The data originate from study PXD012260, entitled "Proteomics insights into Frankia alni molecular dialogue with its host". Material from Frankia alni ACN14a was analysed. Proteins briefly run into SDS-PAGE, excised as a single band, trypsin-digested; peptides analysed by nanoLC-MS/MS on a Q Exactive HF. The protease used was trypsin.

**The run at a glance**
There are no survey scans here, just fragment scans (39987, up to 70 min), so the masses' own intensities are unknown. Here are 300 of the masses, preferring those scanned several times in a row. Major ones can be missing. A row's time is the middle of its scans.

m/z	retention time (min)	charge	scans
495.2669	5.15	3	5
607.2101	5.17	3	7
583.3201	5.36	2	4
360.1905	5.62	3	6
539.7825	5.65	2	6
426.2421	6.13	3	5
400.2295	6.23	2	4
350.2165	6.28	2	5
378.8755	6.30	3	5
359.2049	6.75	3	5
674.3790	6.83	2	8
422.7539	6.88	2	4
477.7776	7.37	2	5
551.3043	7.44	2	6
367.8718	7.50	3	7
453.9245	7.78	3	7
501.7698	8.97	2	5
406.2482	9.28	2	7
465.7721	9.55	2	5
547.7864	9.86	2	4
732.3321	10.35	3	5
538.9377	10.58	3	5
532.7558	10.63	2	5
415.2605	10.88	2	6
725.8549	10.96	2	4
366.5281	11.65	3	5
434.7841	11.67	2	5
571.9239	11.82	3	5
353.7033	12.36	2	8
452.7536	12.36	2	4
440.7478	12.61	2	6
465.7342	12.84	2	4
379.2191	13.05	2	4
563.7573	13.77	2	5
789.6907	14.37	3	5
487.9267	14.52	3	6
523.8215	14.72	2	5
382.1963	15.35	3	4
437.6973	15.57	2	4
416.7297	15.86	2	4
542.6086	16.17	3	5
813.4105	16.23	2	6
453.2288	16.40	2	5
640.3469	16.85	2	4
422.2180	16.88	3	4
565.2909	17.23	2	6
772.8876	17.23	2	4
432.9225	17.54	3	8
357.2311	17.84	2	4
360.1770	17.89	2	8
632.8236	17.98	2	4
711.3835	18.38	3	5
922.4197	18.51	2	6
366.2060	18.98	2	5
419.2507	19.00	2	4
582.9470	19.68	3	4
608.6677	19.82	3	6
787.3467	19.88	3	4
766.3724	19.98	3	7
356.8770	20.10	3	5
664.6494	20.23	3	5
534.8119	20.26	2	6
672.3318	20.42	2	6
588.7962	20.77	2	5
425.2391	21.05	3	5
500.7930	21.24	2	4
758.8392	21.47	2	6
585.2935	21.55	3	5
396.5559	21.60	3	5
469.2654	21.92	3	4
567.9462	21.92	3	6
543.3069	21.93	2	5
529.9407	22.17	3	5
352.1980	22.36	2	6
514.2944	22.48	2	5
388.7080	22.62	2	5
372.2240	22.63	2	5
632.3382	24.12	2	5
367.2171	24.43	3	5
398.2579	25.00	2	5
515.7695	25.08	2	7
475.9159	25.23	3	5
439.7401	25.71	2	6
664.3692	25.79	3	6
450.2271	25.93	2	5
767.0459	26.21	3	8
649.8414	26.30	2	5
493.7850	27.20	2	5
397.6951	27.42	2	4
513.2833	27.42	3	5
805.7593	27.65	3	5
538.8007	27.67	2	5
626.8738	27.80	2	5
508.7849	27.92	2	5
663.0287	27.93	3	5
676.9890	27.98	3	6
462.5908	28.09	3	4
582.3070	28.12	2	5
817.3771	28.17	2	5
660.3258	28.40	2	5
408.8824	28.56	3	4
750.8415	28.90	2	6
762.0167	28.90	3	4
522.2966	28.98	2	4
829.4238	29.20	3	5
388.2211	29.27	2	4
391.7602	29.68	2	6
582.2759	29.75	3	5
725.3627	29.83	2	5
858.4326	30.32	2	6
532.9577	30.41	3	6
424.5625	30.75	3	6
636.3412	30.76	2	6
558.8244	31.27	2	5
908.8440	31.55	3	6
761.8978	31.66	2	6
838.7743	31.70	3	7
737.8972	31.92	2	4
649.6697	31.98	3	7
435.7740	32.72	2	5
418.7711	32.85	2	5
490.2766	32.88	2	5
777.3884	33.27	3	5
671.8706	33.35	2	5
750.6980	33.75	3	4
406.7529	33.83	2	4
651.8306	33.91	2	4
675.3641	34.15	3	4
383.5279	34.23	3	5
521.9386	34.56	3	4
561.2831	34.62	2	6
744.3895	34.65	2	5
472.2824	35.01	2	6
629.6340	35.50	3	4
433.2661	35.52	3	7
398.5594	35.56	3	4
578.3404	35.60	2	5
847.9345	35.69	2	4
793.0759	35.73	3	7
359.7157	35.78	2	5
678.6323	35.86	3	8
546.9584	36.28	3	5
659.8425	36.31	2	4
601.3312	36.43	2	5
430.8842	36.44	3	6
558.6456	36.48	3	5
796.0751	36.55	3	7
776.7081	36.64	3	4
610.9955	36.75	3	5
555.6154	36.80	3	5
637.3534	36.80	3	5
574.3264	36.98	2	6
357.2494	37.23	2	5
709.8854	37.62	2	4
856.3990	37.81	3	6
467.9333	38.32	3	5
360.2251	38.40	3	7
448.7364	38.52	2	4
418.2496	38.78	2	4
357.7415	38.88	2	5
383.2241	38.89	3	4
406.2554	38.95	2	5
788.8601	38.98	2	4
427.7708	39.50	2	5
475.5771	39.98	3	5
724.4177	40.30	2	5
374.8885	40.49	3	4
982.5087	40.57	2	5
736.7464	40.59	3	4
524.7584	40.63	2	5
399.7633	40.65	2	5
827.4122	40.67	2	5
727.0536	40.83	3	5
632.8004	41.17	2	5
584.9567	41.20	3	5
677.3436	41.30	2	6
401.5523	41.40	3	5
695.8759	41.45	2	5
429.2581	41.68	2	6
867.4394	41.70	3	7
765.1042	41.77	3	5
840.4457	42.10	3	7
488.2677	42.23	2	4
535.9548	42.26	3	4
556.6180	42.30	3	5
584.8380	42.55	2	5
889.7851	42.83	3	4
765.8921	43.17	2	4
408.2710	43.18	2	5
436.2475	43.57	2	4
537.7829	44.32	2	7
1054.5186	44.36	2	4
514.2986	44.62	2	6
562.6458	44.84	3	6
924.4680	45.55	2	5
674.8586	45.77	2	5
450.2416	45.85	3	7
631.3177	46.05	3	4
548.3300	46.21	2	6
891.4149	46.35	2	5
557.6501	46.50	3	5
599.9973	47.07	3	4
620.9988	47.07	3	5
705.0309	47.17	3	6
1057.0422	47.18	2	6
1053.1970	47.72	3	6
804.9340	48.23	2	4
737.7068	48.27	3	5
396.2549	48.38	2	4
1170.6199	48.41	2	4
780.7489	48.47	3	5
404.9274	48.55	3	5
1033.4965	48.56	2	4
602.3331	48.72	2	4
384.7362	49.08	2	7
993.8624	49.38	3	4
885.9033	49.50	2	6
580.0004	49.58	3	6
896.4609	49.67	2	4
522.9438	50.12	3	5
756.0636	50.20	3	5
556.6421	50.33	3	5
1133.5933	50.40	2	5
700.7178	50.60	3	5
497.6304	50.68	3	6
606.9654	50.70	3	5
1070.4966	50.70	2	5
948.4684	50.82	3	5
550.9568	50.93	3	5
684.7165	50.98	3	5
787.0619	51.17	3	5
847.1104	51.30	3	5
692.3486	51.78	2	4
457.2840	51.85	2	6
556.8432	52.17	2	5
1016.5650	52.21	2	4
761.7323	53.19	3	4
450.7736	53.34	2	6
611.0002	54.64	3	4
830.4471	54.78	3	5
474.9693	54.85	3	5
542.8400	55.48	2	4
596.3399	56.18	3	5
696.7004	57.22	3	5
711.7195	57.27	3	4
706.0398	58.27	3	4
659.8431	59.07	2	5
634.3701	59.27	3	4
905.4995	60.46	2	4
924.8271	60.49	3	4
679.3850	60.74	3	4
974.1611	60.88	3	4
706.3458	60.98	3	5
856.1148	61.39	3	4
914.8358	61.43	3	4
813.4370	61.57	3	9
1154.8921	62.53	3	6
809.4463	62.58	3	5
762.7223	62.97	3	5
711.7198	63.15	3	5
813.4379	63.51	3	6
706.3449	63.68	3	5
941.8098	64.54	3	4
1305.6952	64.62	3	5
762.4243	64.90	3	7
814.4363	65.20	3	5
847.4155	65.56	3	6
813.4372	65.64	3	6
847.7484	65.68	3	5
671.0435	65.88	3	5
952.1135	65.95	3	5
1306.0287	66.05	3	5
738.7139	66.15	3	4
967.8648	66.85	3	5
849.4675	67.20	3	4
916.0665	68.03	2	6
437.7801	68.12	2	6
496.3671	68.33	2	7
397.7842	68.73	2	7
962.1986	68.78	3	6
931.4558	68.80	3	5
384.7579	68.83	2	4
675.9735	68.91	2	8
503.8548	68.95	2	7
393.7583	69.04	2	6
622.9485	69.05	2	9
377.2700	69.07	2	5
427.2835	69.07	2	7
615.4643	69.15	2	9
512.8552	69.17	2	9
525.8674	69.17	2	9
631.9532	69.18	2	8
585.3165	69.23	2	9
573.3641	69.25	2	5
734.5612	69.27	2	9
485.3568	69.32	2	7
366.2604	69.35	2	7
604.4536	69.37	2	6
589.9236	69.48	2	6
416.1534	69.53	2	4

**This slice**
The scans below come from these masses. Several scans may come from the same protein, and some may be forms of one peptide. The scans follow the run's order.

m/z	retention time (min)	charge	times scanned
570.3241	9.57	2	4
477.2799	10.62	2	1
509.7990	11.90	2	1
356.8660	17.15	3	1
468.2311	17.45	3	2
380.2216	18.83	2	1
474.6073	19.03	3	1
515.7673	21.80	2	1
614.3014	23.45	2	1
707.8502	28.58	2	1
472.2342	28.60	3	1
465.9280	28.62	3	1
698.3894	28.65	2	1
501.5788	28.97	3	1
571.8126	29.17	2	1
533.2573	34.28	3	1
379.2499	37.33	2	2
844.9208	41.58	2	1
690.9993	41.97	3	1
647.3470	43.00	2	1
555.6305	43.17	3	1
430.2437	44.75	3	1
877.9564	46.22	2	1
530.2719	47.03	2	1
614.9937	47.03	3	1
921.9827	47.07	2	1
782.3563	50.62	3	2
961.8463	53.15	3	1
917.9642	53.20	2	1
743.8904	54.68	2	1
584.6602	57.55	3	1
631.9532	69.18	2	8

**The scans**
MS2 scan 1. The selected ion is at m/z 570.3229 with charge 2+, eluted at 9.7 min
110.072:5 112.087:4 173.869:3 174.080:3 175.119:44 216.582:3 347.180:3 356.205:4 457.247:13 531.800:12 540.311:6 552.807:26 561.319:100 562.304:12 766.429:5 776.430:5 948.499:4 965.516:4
Proposed peptides: no peptide assigned

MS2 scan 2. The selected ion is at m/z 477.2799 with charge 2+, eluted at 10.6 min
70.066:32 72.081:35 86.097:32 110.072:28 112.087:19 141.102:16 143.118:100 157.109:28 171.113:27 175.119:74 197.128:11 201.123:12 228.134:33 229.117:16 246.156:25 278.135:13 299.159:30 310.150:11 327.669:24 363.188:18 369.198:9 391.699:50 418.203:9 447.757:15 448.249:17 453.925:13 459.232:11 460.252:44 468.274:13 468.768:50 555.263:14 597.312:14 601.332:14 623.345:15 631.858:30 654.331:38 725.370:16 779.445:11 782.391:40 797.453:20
Proposed peptides:
1. RPVPVTER - highly likely
Protein: Stress-inducible protein putative adenine nucleotide-binding domain (FRAAL4747, Q0RGJ9)
Matched peaks: 70.066 imm. P, 72.081 imm. V, 112.087 imm. R-NH3, 157.109 y1-H2O, 175.119 y1, 468.274 p-H2O 2+, 468.768 p-NH3 2+, 601.332 y5, 779.445 b7, 797.453 y7

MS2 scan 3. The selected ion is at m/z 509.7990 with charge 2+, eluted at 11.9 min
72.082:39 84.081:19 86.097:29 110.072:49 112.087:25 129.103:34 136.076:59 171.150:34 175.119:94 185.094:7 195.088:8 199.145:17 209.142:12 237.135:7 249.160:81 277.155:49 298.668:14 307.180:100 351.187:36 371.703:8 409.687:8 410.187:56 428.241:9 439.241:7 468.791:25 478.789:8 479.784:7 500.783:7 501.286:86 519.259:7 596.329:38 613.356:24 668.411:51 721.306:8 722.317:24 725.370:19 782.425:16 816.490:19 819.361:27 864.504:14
Proposed peptides: unknown

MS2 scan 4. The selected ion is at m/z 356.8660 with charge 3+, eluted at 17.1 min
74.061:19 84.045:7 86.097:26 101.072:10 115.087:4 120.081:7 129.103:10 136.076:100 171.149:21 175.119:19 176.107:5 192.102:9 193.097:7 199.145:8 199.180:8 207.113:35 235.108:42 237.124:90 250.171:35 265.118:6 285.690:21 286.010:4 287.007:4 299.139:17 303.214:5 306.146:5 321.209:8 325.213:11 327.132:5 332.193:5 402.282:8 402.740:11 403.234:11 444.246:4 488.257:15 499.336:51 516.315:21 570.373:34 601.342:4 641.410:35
Proposed peptides:
1. TYYAAPVKR - almost certain
Protein: Oligoribonuclease (orn, Q0RPW6)
Matched peaks: 74.061 a1, 136.076 imm. Y, 175.119 y1, 207.113 int(YA-CO), 235.108 int(YA), 237.124 a2, 250.171 y4 2+, 265.118 b2, 285.690 y5 2+, 299.139 int(YY-CO), 303.214 y2, 306.146 int(YAA), 321.209 y6 2+, 327.132 int(YY), 402.282 y3, 402.740 y7 2+, 499.336 y4, 570.373 y5, 641.410 y6

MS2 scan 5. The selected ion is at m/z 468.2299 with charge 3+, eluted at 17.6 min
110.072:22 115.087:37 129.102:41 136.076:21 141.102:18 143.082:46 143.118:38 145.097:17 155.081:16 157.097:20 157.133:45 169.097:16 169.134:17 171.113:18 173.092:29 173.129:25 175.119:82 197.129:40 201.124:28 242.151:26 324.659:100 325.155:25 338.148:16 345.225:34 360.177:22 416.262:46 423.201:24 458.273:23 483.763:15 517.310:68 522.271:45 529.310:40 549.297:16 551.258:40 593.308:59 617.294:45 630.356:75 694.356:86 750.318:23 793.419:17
Proposed peptides:
1. EM[+15.9949]HQSSGLTAAVR - highly likely
Protein: Oligoribonuclease (orn, Q0RPW6)
Matched peaks: 110.072 imm. H, 175.119 y1, 345.225 y3, 416.262 y4, 517.310 y5

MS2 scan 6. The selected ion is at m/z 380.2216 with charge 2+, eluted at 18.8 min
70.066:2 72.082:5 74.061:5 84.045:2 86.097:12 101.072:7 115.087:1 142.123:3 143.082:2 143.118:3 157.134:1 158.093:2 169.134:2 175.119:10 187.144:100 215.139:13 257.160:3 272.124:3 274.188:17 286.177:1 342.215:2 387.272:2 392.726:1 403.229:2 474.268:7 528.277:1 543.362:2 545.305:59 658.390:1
Proposed peptides:
1. TIAAEVR - almost certain
Protein: Oligoribonuclease (orn, Q0RPW6)
Matched peaks: 72.082 imm. V, 74.061 a1, 84.045 imm. E-H2O, 86.097 imm. L/I, 115.087 int(AA-CO), 143.082 int(AA), 158.093 y1-NH3, 175.119 y1, 187.144 a2, 215.139 b2, 257.160 y2-NH3, 272.124 int(AAE), 274.188 y2, 286.177 b3, 403.229 y3, 474.268 y4, 528.277 y5-NH3, 545.305 y5, 658.390 y6

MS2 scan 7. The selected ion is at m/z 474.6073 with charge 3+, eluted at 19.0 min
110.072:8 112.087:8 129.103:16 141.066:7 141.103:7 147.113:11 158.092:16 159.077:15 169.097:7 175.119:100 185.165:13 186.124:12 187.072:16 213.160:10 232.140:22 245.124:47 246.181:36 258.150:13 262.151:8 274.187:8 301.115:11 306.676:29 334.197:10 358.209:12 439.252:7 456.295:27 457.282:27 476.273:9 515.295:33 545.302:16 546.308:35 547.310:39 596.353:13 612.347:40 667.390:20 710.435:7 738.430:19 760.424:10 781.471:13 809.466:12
Proposed peptides:
1. RPAVTAAAAPPAATR selected as M+1 - highly likely
Protein: TetR-family transcriptional regulator (FRAAL3977, Q0RIP8)
Matched peaks: 112.087 imm. R-NH3, 158.092 y1-NH3, 175.119 y1, 258.150 y5 2+, 306.676 y6 2+, 334.197 b7 2+, 515.295 y5, 596.353 b6, 612.347 y6, 667.390 b7, 710.435 a8, 738.430 b8, 781.471 a9, 809.466 b9

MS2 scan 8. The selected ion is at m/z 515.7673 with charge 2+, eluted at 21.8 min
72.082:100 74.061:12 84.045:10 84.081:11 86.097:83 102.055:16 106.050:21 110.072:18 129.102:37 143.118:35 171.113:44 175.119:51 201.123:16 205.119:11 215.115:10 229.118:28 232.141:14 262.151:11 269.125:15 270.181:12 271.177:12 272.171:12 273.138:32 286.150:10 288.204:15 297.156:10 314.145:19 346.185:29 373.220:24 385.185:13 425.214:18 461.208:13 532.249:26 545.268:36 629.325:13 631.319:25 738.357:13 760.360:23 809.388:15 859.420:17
Proposed peptides:
1. AVVEVADGGGR selected as M+1 - highly likely
Protein: PAS domain-containing protein (FRAAL5693, Q0RDZ1)
Matched peaks: 72.082 imm. V, 84.045 imm. E-H2O, 102.055 imm. E, 143.118 a2, 171.113 b2, 175.119 y1, 201.123 int(VE-CO), 215.115 y2-NH3, 229.118 int(VE), 232.141 y2, 270.181 b3, 346.185 y4, 461.208 y5, 532.249 y6, 631.319 y7, 760.360 y8

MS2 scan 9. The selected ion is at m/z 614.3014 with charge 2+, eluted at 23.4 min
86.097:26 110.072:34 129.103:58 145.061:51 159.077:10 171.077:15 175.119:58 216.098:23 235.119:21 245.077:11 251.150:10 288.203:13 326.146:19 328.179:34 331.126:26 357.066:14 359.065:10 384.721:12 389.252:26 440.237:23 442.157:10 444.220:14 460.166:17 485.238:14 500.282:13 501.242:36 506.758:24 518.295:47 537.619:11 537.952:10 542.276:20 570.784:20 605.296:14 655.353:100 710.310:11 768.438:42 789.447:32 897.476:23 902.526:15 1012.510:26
Proposed peptides:
1. SGADELHETLR - almost certain
Protein: PAS domain-containing protein (FRAAL5693, Q0RDZ1)
Matched peaks: 86.097 imm. L/I, 110.072 imm. H, 145.061 b2, 175.119 y1, 216.098 b3, 245.077 int(DE), 251.150 int(LH), 288.203 y2, 328.179 y5 2+, 331.126 b4, 384.721 y6 2+, 389.252 y3, 440.237 y7-H2O 2+, 442.157 b5-H2O, 460.166 b5, 500.282 y4-H2O, 506.758 y8 2+, 518.295 y4, 542.276 y9 2+, 570.784 y10 2+, 605.296 p-H2O 2+, 655.353 y5, 710.310 b7, 768.438 y6, 897.476 y7, 1012.510 y8

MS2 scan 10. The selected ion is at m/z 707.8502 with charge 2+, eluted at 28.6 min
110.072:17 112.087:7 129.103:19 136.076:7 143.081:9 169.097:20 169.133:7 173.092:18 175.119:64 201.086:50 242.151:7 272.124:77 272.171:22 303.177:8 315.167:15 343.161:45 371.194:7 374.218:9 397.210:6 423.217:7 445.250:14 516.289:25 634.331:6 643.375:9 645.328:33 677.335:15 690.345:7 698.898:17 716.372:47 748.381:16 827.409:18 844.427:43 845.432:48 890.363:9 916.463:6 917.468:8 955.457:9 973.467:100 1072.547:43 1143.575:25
Proposed peptides:
1. AEAAVEQAEAAAQR - almost certain
Protein: PAS domain-containing protein (FRAAL5693, Q0RDZ1)
Matched peaks: 112.087 imm. R-NH3, 143.081 int(AA), 173.092 a2, 175.119 y1, 201.086 b2, 242.151 int(AAV), 272.124 b3, 303.177 y2, 315.167 a4, 343.161 b4, 371.194 int(EAAV), 374.218 y3, 445.250 y4, 516.289 y5, 645.328 y6, 716.372 y7, 827.409 y8-NH3, 844.427 y8, 955.457 y9-H2O, 973.467 y9, 1072.547 y10, 1143.575 y11

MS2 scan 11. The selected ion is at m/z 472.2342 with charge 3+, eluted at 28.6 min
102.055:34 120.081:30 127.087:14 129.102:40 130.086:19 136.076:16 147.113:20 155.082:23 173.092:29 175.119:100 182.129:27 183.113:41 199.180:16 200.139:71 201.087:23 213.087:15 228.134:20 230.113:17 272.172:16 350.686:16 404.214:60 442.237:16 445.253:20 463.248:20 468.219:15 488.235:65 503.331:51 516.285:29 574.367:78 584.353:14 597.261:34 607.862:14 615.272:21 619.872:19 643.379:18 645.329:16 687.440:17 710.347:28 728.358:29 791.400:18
Same neutral mass as scan 10, in a different charge state and at about the same time. Recurring here: scan 10's b2, y1, y4, y5 and y6.
Proposed peptides:
1. AEAAVEQAEAAAQR - highly likely
Protein: PAS domain-containing protein (FRAAL5693, Q0RDZ1)
Matched peaks: 102.055 imm. E, 173.092 a2, 175.119 y1, 201.087 b2, 442.237 b5, 445.253 y4, 516.285 y5, 645.329 y6
Probable second peptide in the scan: EAEREILASIKR/3 at m/z 472.27, with 503.331 y4, 574.367 y5, 615.272 b5, 728.358 b6

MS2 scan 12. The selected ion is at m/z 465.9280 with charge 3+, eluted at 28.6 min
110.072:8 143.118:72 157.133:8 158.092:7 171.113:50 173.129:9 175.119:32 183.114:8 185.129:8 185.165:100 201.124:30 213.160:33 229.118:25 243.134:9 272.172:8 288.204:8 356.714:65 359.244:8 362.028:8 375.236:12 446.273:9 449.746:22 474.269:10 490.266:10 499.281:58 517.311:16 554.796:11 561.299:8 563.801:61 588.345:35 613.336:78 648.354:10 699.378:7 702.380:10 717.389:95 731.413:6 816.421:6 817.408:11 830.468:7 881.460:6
Proposed peptides:
1. AVVEVADGGGRLPR - almost certain
Protein: PAS domain-containing protein (FRAAL5693, Q0RDZ1)
Matched peaks: 143.118 a2, 158.092 y1-NH3, 171.113 b2, 175.119 y1, 201.124 int(VE-CO), 229.118 int(VE), 272.172 y2, 356.714 y7 2+, 449.746 y9 2+, 499.281 y10 2+, 554.796 y11-H2O 2+, 563.801 y11 2+, 613.336 y12 2+, 881.460 y9-NH3

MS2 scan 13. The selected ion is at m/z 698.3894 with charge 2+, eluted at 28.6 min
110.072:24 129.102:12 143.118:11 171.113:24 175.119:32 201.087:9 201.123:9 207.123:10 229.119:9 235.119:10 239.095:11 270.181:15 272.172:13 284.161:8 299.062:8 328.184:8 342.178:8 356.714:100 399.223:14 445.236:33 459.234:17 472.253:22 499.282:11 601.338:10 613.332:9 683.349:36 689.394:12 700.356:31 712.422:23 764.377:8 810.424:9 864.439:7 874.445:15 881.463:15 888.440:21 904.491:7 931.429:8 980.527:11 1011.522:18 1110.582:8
Same neutral mass as scan 12, in a different charge state and at about the same time. Recurring here: scan 12's b2, y1, y2, y7 2+, y10 2+ and y12 2+.
Proposed peptides:
1. AVVEVADGGGRLPR - almost certain
Protein: PAS domain-containing protein (FRAAL5693, Q0RDZ1)
Matched peaks: 143.118 a2, 171.113 b2, 175.119 y1, 201.123 int(VE-CO), 229.119 int(VE), 270.181 b3, 272.172 y2, 328.184 int(VVE), 356.714 y7 2+, 399.223 b4, 499.282 y10 2+, 613.332 y12 2+, 712.422 y7, 810.424 y8-NH3, 881.463 y9-NH3, 980.527 y10-NH3, 1011.522 b11

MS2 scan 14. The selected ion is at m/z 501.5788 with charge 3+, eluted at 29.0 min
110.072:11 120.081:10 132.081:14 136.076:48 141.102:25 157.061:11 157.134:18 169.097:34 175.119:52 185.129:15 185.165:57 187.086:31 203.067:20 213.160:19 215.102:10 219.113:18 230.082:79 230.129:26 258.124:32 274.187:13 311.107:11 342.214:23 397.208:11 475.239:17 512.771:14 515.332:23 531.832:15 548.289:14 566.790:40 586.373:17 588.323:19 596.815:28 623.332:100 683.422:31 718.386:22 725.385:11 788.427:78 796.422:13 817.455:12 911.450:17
Proposed peptides:
1. YM[+15.9949]PALDAHLHYR - almost certain
Protein: Oligoribonuclease (orn, Q0RPW6)
Matched peaks: 110.072 imm. H, 136.076 imm. Y, 175.119 y1, 311.107 b2, 397.208 int(PALD), 475.239 y3, 512.771 y8 2+, 548.289 y9 2+, 588.323 y4, 596.815 y10 2+, 725.385 y5, 796.422 y6, 911.450 y7

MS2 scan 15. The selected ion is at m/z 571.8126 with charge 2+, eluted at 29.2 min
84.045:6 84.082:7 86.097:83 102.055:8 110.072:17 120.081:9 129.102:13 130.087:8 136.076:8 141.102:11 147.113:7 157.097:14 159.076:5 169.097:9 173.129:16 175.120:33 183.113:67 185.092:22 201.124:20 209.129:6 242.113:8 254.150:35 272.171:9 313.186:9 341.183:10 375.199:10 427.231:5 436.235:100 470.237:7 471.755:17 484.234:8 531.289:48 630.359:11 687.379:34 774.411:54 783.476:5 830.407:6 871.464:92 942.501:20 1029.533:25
Proposed peptides:
1. ISAPSGVGVAER - almost certain
Protein: PAS domain-containing protein (FRAAL5693, Q0RDZ1)
Matched peaks: 84.045 imm. E-H2O, 86.097 imm. L/I, 102.055 imm. E, 129.102 int(GV-CO), 141.102 int(AP-CO), 157.097 int(GV), 159.076 int(SA), 169.097 int(AP), 173.129 a2, 175.120 y1, 183.113 b2-H2O, 185.092 int(PS), 201.124 b2, 242.113 int(PSG), 254.150 b3-H2O, 313.186 int(GVGV), 341.183 int(PSGV), 375.199 y3, 427.231 y9-H2O 2+, 436.235 y9 2+, 471.755 y10 2+, 531.289 y5, 630.359 y6, 687.379 y7, 774.411 y8, 871.464 y9, 942.501 y10, 1029.533 y11

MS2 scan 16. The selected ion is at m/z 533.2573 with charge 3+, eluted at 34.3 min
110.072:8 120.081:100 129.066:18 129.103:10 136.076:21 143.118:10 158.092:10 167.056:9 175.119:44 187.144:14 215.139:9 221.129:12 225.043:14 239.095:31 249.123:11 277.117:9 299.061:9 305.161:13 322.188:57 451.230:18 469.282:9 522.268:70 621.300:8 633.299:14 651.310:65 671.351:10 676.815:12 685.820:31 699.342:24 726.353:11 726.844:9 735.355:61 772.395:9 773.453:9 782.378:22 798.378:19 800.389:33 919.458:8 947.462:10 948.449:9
Proposed peptides:
1. GAVERGETFEAEFR - almost certain
Protein: PAS domain-containing protein (FRAAL5693, Q0RDZ1)
Matched peaks: 120.081 imm. F, 129.066 b2, 158.092 y1-NH3, 175.119 y1, 221.129 int(TF-CO), 249.123 int(TF), 277.117 int(FE), 305.161 y2-NH3, 322.188 y2, 451.230 y3, 522.268 y4, 621.300 y10 2+, 633.299 y5-H2O, 651.310 y5, 671.351 a7, 676.815 y11-H2O 2+, 685.820 y11 2+, 699.342 b7, 726.353 y12-H2O 2+, 726.844 y12-NH3 2+, 735.355 y12 2+, 772.395 a8, 782.378 b8-H2O, 798.378 y6, 800.389 b8, 919.458 a9, 947.462 b9

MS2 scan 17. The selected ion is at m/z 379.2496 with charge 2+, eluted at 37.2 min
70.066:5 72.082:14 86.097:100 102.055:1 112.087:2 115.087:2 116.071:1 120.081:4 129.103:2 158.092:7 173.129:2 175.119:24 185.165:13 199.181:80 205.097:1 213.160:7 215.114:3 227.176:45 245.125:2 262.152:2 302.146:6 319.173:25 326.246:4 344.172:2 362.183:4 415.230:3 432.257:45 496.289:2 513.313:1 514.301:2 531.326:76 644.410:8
Proposed peptides:
1. LLVLGSR - almost certain
Protein: Stress-inducible protein putative adenine nucleotide-binding domain (FRAAL4747, Q0RGJ9)
Matched peaks: 72.082 imm. V, 86.097 imm. L/I, 112.087 imm. R-NH3, 158.092 y1-NH3, 175.119 y1, 185.165 int(LV-CO), 199.181 a2, 213.160 int(LV), 227.176 b2, 245.125 y2-NH3, 262.152 y2, 302.146 y3-NH3, 319.173 y3, 326.246 b3, 415.230 y4-NH3, 432.257 y4, 513.313 y5-H2O, 514.301 y5-NH3, 531.326 y5, 644.410 y6

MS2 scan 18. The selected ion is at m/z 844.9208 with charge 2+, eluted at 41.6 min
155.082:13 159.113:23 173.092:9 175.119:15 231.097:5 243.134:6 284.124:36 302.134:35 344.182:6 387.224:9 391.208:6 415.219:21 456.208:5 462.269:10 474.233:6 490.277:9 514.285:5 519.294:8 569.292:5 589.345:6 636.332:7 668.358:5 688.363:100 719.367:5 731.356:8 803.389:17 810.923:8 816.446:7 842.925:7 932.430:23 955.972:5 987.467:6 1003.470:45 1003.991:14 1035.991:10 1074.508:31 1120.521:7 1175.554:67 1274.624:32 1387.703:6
Proposed peptides:
1. ATEIVTAAEDPESSLR - almost certain
Protein: PAS domain-containing protein (FRAAL5693, Q0RDZ1)
Matched peaks: 155.082 b2-H2O, 173.092 b2, 175.119 y1, 231.097 int(TE), 243.134 int(EI), 284.124 b3-H2O, 302.134 b3, 344.182 int(TEI), 387.224 a4, 415.219 b4, 462.269 y4, 514.285 b5, 668.358 b7-H2O, 688.363 y6, 803.389 y7, 932.430 y8, 1003.470 y9, 1074.508 y10, 1175.554 y11, 1274.624 y12, 1387.703 y13

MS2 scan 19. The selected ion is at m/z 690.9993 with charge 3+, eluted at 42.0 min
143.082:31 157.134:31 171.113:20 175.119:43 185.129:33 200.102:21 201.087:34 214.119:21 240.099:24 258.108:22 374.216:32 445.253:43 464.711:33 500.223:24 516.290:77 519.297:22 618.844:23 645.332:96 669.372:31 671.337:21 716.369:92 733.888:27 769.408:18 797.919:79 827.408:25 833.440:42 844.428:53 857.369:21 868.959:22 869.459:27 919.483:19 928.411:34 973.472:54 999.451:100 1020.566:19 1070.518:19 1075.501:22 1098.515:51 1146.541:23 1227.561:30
Relative to scan 10, the neutral mass is about 656.29 Da heavier. Recurring here: that scan's y1, y3, y4, y5, y6, y7, y8 and y9. Moved by the same mass: that scan's b2 to 857.369 (b8 here), b3 to 928.411 (b9 here), b4 to 999.451 (b10 here).
Proposed peptides:
1. ADADQRAEAAVEQAEAAAQR - almost certain
Protein: PAS domain-containing protein (FRAAL5693, Q0RDZ1)
Matched peaks: 143.082 int(AA), 171.113 int(AV), 175.119 y1, 200.102 int(QA), 201.087 int(AE), 214.119 int(AAA), 240.099 b3-H2O, 258.108 b3, 374.216 y3, 445.253 y4, 464.711 b9 2+, 500.223 b10 2+, 516.290 y5, 645.332 y6, 716.369 y7, 827.408 y8-NH3, 844.428 y8, 857.369 b8, 928.411 b9, 973.472 y9, 999.451 b10, 1070.518 a11, 1098.515 b11, 1227.561 b12

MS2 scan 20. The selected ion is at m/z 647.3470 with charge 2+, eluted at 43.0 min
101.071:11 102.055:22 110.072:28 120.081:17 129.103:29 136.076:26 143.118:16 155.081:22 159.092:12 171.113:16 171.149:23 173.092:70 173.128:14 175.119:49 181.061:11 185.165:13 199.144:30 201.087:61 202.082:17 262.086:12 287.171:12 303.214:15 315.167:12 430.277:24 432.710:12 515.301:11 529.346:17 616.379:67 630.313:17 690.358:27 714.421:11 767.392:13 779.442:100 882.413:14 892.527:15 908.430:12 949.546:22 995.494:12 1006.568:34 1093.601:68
Proposed peptides:
1. AESGGLYSVALAR - highly likely
Protein: PAS domain-containing protein (FRAAL5693, Q0RDZ1)
Matched peaks: 102.055 imm. E, 136.076 imm. Y, 143.118 int(GL-CO), 171.113 int(GL), 173.092 a2, 175.119 y1, 201.087 b2, 202.082 int(SGG), 315.167 int(SGGL), 430.277 y4, 529.346 y5, 616.379 y6, 779.442 y7, 892.527 y8, 949.546 y9, 1006.568 y10, 1093.601 y11

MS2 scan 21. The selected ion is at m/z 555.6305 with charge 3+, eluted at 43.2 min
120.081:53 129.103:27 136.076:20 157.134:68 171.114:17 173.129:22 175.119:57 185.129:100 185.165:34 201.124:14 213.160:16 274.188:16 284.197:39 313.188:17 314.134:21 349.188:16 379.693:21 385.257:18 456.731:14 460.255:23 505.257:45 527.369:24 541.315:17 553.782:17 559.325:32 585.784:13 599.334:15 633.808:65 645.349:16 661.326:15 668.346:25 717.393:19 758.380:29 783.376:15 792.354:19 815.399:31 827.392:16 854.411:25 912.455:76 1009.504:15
Proposed peptides:
1. QALFVPPPGPGTEQAR - almost certain
Protein: Oligoribonuclease (orn, Q0RPW6)
Matched peaks: 120.081 imm. F, 157.134 int(AL-CO), 175.119 y1, 185.129 int(AL), 313.188 b3, 349.188 int(PPPG), 379.693 y7 2+, 456.731 y9 2+, 460.255 b4, 505.257 y10 2+, 541.315 b5-H2O, 553.782 y11 2+, 559.325 b5, 661.326 y6, 668.346 y13-NH3 2+, 758.380 y7, 815.399 y8, 912.455 y9, 1009.504 y10

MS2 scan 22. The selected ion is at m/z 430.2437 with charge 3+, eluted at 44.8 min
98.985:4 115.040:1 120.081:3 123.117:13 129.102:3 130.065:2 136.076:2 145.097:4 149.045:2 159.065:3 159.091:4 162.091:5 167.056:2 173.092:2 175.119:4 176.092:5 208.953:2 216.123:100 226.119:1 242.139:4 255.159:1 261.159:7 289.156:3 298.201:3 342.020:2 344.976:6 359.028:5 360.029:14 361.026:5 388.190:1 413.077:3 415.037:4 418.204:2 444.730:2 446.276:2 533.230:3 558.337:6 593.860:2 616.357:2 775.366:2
Proposed peptides:
1. GLRTSAVMGQLR - less likely
Protein: PAS domain-containing protein (FRAAL5693, Q0RDZ1), if the peptide is right
Matched peaks: 175.119 y1, 616.357 y11 2+

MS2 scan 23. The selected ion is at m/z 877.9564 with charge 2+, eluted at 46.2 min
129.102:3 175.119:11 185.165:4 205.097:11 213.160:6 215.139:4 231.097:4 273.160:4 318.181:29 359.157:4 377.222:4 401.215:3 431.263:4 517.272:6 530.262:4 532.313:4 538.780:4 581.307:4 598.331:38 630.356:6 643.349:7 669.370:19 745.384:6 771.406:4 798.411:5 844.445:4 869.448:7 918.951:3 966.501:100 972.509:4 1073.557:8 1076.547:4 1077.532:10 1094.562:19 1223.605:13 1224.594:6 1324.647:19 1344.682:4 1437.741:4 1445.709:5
Proposed peptides:
1. GFLLTEQPAEAPPASAR - almost certain
Protein: TetR-family transcriptional regulator (FRAAL3977, Q0RIP8)
Matched peaks: 175.119 y1, 205.097 b2, 215.139 int(LT), 231.097 int(TE), 318.181 b3, 359.157 int(TEQ), 431.263 b4, 532.313 b5, 538.780 y11-H2O 2+, 581.307 y6-NH3, 598.331 y6, 643.349 b6-H2O, 669.370 y7, 771.406 b7-H2O, 798.411 y8, 869.448 y9, 966.501 y10, 1076.547 y11-H2O, 1077.532 y11-NH3, 1094.562 y11, 1223.605 y12, 1324.647 y13, 1437.741 y14

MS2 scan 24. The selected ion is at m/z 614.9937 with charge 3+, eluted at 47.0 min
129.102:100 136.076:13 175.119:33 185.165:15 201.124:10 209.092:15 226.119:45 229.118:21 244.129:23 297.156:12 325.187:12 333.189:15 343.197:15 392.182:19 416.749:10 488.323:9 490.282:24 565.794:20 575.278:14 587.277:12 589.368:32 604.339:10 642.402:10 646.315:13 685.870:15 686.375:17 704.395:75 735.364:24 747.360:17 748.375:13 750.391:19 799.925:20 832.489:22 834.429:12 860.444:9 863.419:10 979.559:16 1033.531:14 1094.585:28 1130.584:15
Proposed peptides:
1. LVTEAAGAQAALTAAAEER - highly likely
Protein: PAS domain-containing protein (FRAAL5693, Q0RDZ1)
Matched peaks: 175.119 y1, 185.165 a2, 565.794 y11 2+, 575.278 y5, 646.315 y6, 747.360 y7, 860.444 y8, 1130.584 y11
Probable second peptide in the scan: DKVEYIDFKDTSLLR/3 at m/z 614.66, with 244.129 b2, 343.197 b3, 589.368 y5, 704.395 y6, 832.489 y7, 863.419 b7, 979.559 y8, 1094.585 y9

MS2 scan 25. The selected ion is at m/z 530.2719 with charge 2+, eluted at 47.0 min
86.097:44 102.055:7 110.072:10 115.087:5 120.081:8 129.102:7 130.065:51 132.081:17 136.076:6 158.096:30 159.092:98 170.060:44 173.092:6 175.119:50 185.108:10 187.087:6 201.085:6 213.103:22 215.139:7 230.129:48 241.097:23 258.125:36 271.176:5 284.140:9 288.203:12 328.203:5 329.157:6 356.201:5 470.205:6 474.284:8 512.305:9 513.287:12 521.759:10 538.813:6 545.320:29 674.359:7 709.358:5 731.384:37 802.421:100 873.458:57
Proposed peptides:
1. WAAGEAWLR - almost certain
Protein: Stress-inducible protein putative adenine nucleotide-binding domain (FRAAL4747, Q0RGJ9)
Matched peaks: 86.097 imm. L/I, 102.055 imm. E, 159.092 imm. W, 173.092 int(EA-CO), 175.119 y1, 201.085 int(EA), 230.129 a2, 258.125 b2, 271.176 y2-NH3, 288.203 y2, 329.157 b3, 474.284 y3, 521.759 p-NH3 2+, 545.320 y4, 674.359 y5, 731.384 y6, 802.421 y7, 873.458 y8

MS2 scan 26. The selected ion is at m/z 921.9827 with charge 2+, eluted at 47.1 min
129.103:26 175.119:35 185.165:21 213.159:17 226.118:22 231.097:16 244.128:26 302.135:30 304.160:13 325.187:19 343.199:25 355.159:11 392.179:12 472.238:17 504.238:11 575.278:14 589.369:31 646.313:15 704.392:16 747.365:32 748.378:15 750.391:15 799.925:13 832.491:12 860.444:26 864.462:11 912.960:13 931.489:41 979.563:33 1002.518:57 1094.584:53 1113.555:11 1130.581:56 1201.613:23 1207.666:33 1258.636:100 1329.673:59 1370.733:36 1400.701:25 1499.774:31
The same neutral mass as scan 24, in a different charge state and at about the same time. Recurring here: that scan's y1, y5, y6, y7, y8 and y11.
Proposed peptides:
1. LVTEAAGAQAALTAAAEER - almost certain
Protein: PAS domain-containing protein (FRAAL5693, Q0RDZ1)
Matched peaks: 175.119 y1, 185.165 a2, 213.159 b2, 226.118 int(TAA-H2O), 231.097 int(TE), 244.128 int(TAA), 302.135 int(TEA), 304.160 y2, 504.238 y4, 575.278 y5, 646.313 y6, 747.365 y7, 860.444 y8, 931.489 y9, 1002.518 y10, 1113.555 y11-NH3, 1130.581 y11, 1201.613 y12, 1258.636 y13, 1329.673 y14, 1400.701 y15

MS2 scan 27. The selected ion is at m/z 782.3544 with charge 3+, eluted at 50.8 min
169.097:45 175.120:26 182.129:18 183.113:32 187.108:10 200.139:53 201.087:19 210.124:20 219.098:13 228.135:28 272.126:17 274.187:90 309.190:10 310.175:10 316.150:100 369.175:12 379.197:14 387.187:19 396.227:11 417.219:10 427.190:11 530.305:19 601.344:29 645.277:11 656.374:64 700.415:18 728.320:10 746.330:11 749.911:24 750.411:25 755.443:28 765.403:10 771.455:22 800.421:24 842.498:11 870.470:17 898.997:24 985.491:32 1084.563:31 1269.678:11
Proposed peptides: unknown

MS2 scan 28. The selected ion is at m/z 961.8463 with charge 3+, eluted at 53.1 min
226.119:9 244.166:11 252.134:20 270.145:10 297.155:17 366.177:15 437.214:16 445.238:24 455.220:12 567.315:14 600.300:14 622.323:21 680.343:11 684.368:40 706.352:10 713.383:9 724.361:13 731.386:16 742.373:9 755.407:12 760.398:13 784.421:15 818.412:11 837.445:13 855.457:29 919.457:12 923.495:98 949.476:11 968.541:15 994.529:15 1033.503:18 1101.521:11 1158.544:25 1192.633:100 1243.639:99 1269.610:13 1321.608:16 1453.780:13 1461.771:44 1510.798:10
Proposed peptides:
1. AQTDAILAALPAGASAPTAPTAPAAPSGGAAPK - highly likely
Protein: Oligoribonuclease (orn, Q0RPW6)
Matched peaks: 226.119 int(PAG), 244.166 y2, 252.134 int(APT-H2O), 270.145 int(APT), 297.155 int(PAGA), 600.300 b6, 684.368 y8, 713.383 b7, 731.386 y17 2+, 755.407 y9, 784.421 b8, 837.445 b9-H2O, 855.457 b9, 923.495 y11, 968.541 b10, 994.529 y12, 1192.633 y14, 1461.771 y17
Probable second peptide in the scan: IALDGPLPLNTSGGQLSGGR/2 at m/z 962.02, with 567.315 b6, 818.412 y9, 919.457 y10, 1033.503 y11, 1243.639 y13, 1453.780 y15, 1510.798 y16

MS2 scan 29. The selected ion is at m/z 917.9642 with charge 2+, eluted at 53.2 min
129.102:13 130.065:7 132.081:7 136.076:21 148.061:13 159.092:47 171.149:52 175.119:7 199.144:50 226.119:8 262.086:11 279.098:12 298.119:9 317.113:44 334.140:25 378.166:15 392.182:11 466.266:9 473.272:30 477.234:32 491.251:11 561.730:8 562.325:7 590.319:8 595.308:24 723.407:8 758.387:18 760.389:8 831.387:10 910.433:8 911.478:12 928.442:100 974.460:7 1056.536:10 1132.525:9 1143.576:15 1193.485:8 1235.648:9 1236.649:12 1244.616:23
Proposed peptides: none found
A peptide near this m/z would explain some peaks: NM[+15.9949]ITGAAQM[+15.9949]DGAILVVSATDGPMPQTK/3 at m/z 917.11, with 262.086 b2, 473.272 y4, 758.387 y7, 974.460 y9, 1132.525 y11, 1193.485 b12

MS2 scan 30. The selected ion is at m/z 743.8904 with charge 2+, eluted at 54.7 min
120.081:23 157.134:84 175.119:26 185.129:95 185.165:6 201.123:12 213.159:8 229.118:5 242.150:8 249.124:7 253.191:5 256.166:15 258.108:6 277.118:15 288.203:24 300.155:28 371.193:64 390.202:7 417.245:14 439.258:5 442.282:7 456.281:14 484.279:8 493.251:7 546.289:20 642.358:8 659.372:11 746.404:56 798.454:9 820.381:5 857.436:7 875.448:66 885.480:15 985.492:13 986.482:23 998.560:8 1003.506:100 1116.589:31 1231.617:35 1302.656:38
Proposed peptides:
1. ALADIQESIEELR - almost certain
Protein: Oligoribonuclease (orn, Q0RPW6)
Matched peaks: 157.134 a2, 175.119 y1, 185.129 b2, 201.123 int(SI), 229.118 int(DI), 242.150 int(IQ), 256.166 b3, 258.108 int(QE), 288.203 y2, 300.155 int(LAD), 371.193 b4, 417.245 y3, 456.281 a5, 484.279 b5, 493.251 y8-H2O 2+, 546.289 y4, 659.372 y5, 746.404 y6, 857.436 y7-H2O, 875.448 y7, 985.492 y8-H2O, 986.482 y8-NH3, 1003.506 y8, 1116.589 y9, 1231.617 y10, 1302.656 y11

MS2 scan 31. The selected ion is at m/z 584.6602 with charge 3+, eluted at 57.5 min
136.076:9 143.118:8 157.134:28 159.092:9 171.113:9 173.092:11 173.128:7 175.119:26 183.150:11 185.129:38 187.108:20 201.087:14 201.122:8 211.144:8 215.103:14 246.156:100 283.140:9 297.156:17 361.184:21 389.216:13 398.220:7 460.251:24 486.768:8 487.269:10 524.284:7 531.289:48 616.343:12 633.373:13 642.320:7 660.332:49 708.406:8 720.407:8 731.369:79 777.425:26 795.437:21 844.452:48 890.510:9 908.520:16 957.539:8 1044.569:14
Proposed peptides:
1. LALGGPAQSLLAEAVDAR - almost certain
Protein: Stress-inducible protein putative adenine nucleotide-binding domain (FRAAL4747, Q0RGJ9)
Matched peaks: 143.118 int(LG-CO), 157.134 a2, 171.113 int(LG), 173.092 int(AE-CO), 173.128 int(SL-CO), 175.119 y1, 185.129 b2, 187.108 int(VD-CO), 201.087 int(AE), 201.122 int(SL), 215.103 int(VD), 246.156 y2, 283.140 int(GGPA), 297.156 int(PAQ), 361.184 y3, 460.251 y4, 531.289 y5, 642.320 y6-H2O, 660.332 y6, 708.406 b8, 731.369 y7, 777.425 b9-H2O, 795.437 b9, 844.452 y8, 890.510 b10-H2O, 908.520 b10, 957.539 y9, 1044.569 y10

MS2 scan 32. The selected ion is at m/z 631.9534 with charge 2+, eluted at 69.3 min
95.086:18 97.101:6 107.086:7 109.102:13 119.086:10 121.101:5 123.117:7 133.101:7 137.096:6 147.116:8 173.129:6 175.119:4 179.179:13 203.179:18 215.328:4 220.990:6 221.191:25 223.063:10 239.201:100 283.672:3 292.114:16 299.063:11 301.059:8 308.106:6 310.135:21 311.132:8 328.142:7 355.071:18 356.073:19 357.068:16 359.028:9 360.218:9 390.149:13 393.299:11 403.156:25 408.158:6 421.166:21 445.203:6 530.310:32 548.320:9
Proposed peptides: not identified

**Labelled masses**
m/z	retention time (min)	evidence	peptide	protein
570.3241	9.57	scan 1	unlabelled	-
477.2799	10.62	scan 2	RPVPVTER	Stress-inducible protein putative adenine nucleotide-binding domain (Q0RGJ9)
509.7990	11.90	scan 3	unlabelled	-
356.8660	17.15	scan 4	TYYAAPVKR	orn
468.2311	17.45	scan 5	EM[+15.9949]HQSSGLTAAVR	orn
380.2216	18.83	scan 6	TIAAEVR	orn
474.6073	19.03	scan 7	RPAVTAAAAPPAATR selected as M+1	TetR-family transcriptional regulator (Q0RIP8)
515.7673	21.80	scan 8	AVVEVADGGGR selected as M+1	PAS domain-containing protein (Q0RDZ1)
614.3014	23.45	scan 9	SGADELHETLR	PAS domain-containing protein (Q0RDZ1)
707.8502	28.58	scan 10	AEAAVEQAEAAAQR	PAS domain-containing protein (Q0RDZ1)
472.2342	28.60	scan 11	AEAAVEQAEAAAQR	PAS domain-containing protein (Q0RDZ1)
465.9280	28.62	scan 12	AVVEVADGGGRLPR	PAS domain-containing protein (Q0RDZ1)
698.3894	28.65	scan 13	AVVEVADGGGRLPR	PAS domain-containing protein (Q0RDZ1)
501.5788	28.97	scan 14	YM[+15.9949]PALDAHLHYR	orn
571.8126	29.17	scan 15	ISAPSGVGVAER	PAS domain-containing protein (Q0RDZ1)
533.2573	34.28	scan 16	GAVERGETFEAEFR	PAS domain-containing protein (Q0RDZ1)
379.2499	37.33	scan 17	LLVLGSR	Stress-inducible protein putative adenine nucleotide-binding domain (Q0RGJ9)
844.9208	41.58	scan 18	ATEIVTAAEDPESSLR	PAS domain-containing protein (Q0RDZ1)
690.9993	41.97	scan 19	ADADQRAEAAVEQAEAAAQR	PAS domain-containing protein (Q0RDZ1)
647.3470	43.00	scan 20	AESGGLYSVALAR	PAS domain-containing protein (Q0RDZ1)
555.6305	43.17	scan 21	QALFVPPPGPGTEQAR	orn
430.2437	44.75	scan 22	GLRTSAVMGQLR (only a guess)	PAS domain-containing protein (Q0RDZ1), if the peptide is right
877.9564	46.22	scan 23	GFLLTEQPAEAPPASAR	TetR-family transcriptional regulator (Q0RIP8)
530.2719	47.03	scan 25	WAAGEAWLR	Stress-inducible protein putative adenine nucleotide-binding domain (Q0RGJ9)
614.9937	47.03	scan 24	LVTEAAGAQAALTAAAEER	PAS domain-containing protein (Q0RDZ1)
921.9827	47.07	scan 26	LVTEAAGAQAALTAAAEER	PAS domain-containing protein (Q0RDZ1)
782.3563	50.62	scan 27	unlabelled	-
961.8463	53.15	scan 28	AQTDAILAALPAGASAPTAPTAPAAPSGGAAPK	orn
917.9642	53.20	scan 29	unlabelled	-
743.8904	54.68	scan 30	ALADIQESIEELR	orn
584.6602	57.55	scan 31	LALGGPAQSLLAEAVDAR	Stress-inducible protein putative adenine nucleotide-binding domain (Q0RGJ9)
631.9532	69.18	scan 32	unlabelled	-

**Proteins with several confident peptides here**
- Scans 2, 17, 25 and 31: 4 peptides of Stress-inducible protein putative adenine nucleotide-binding domain (FRAAL4747, Q0RGJ9). These scans cover residues 13-21, 72-79 and 250-274 of its 307 residues.
- Scans 4, 5, 6, 14, 21, 28 and 30: 7 peptides of Oligoribonuclease (orn, Q0RPW6). These scans cover residues 74-86, 130-141, 159-167, 172-184 and 188-243 of its 256 residues.
- Scans 7 and 23: 2 peptides of TetR-family transcriptional regulator (FRAAL3977, Q0RIP8). These scans cover residues 123-154 of its 214 residues.
- Scans 8, 9, 10, 11, 12, 13, 15, 16, 18, 19, 20, 24 and 26: 10 peptides of PAS domain-containing protein (FRAAL5693, Q0RDZ1). These scans cover residues 188-213, 267-299, 455-473, 489-504, 723-733 and 1041-1054 of its 1106 residues. Scan 22 may belong here too.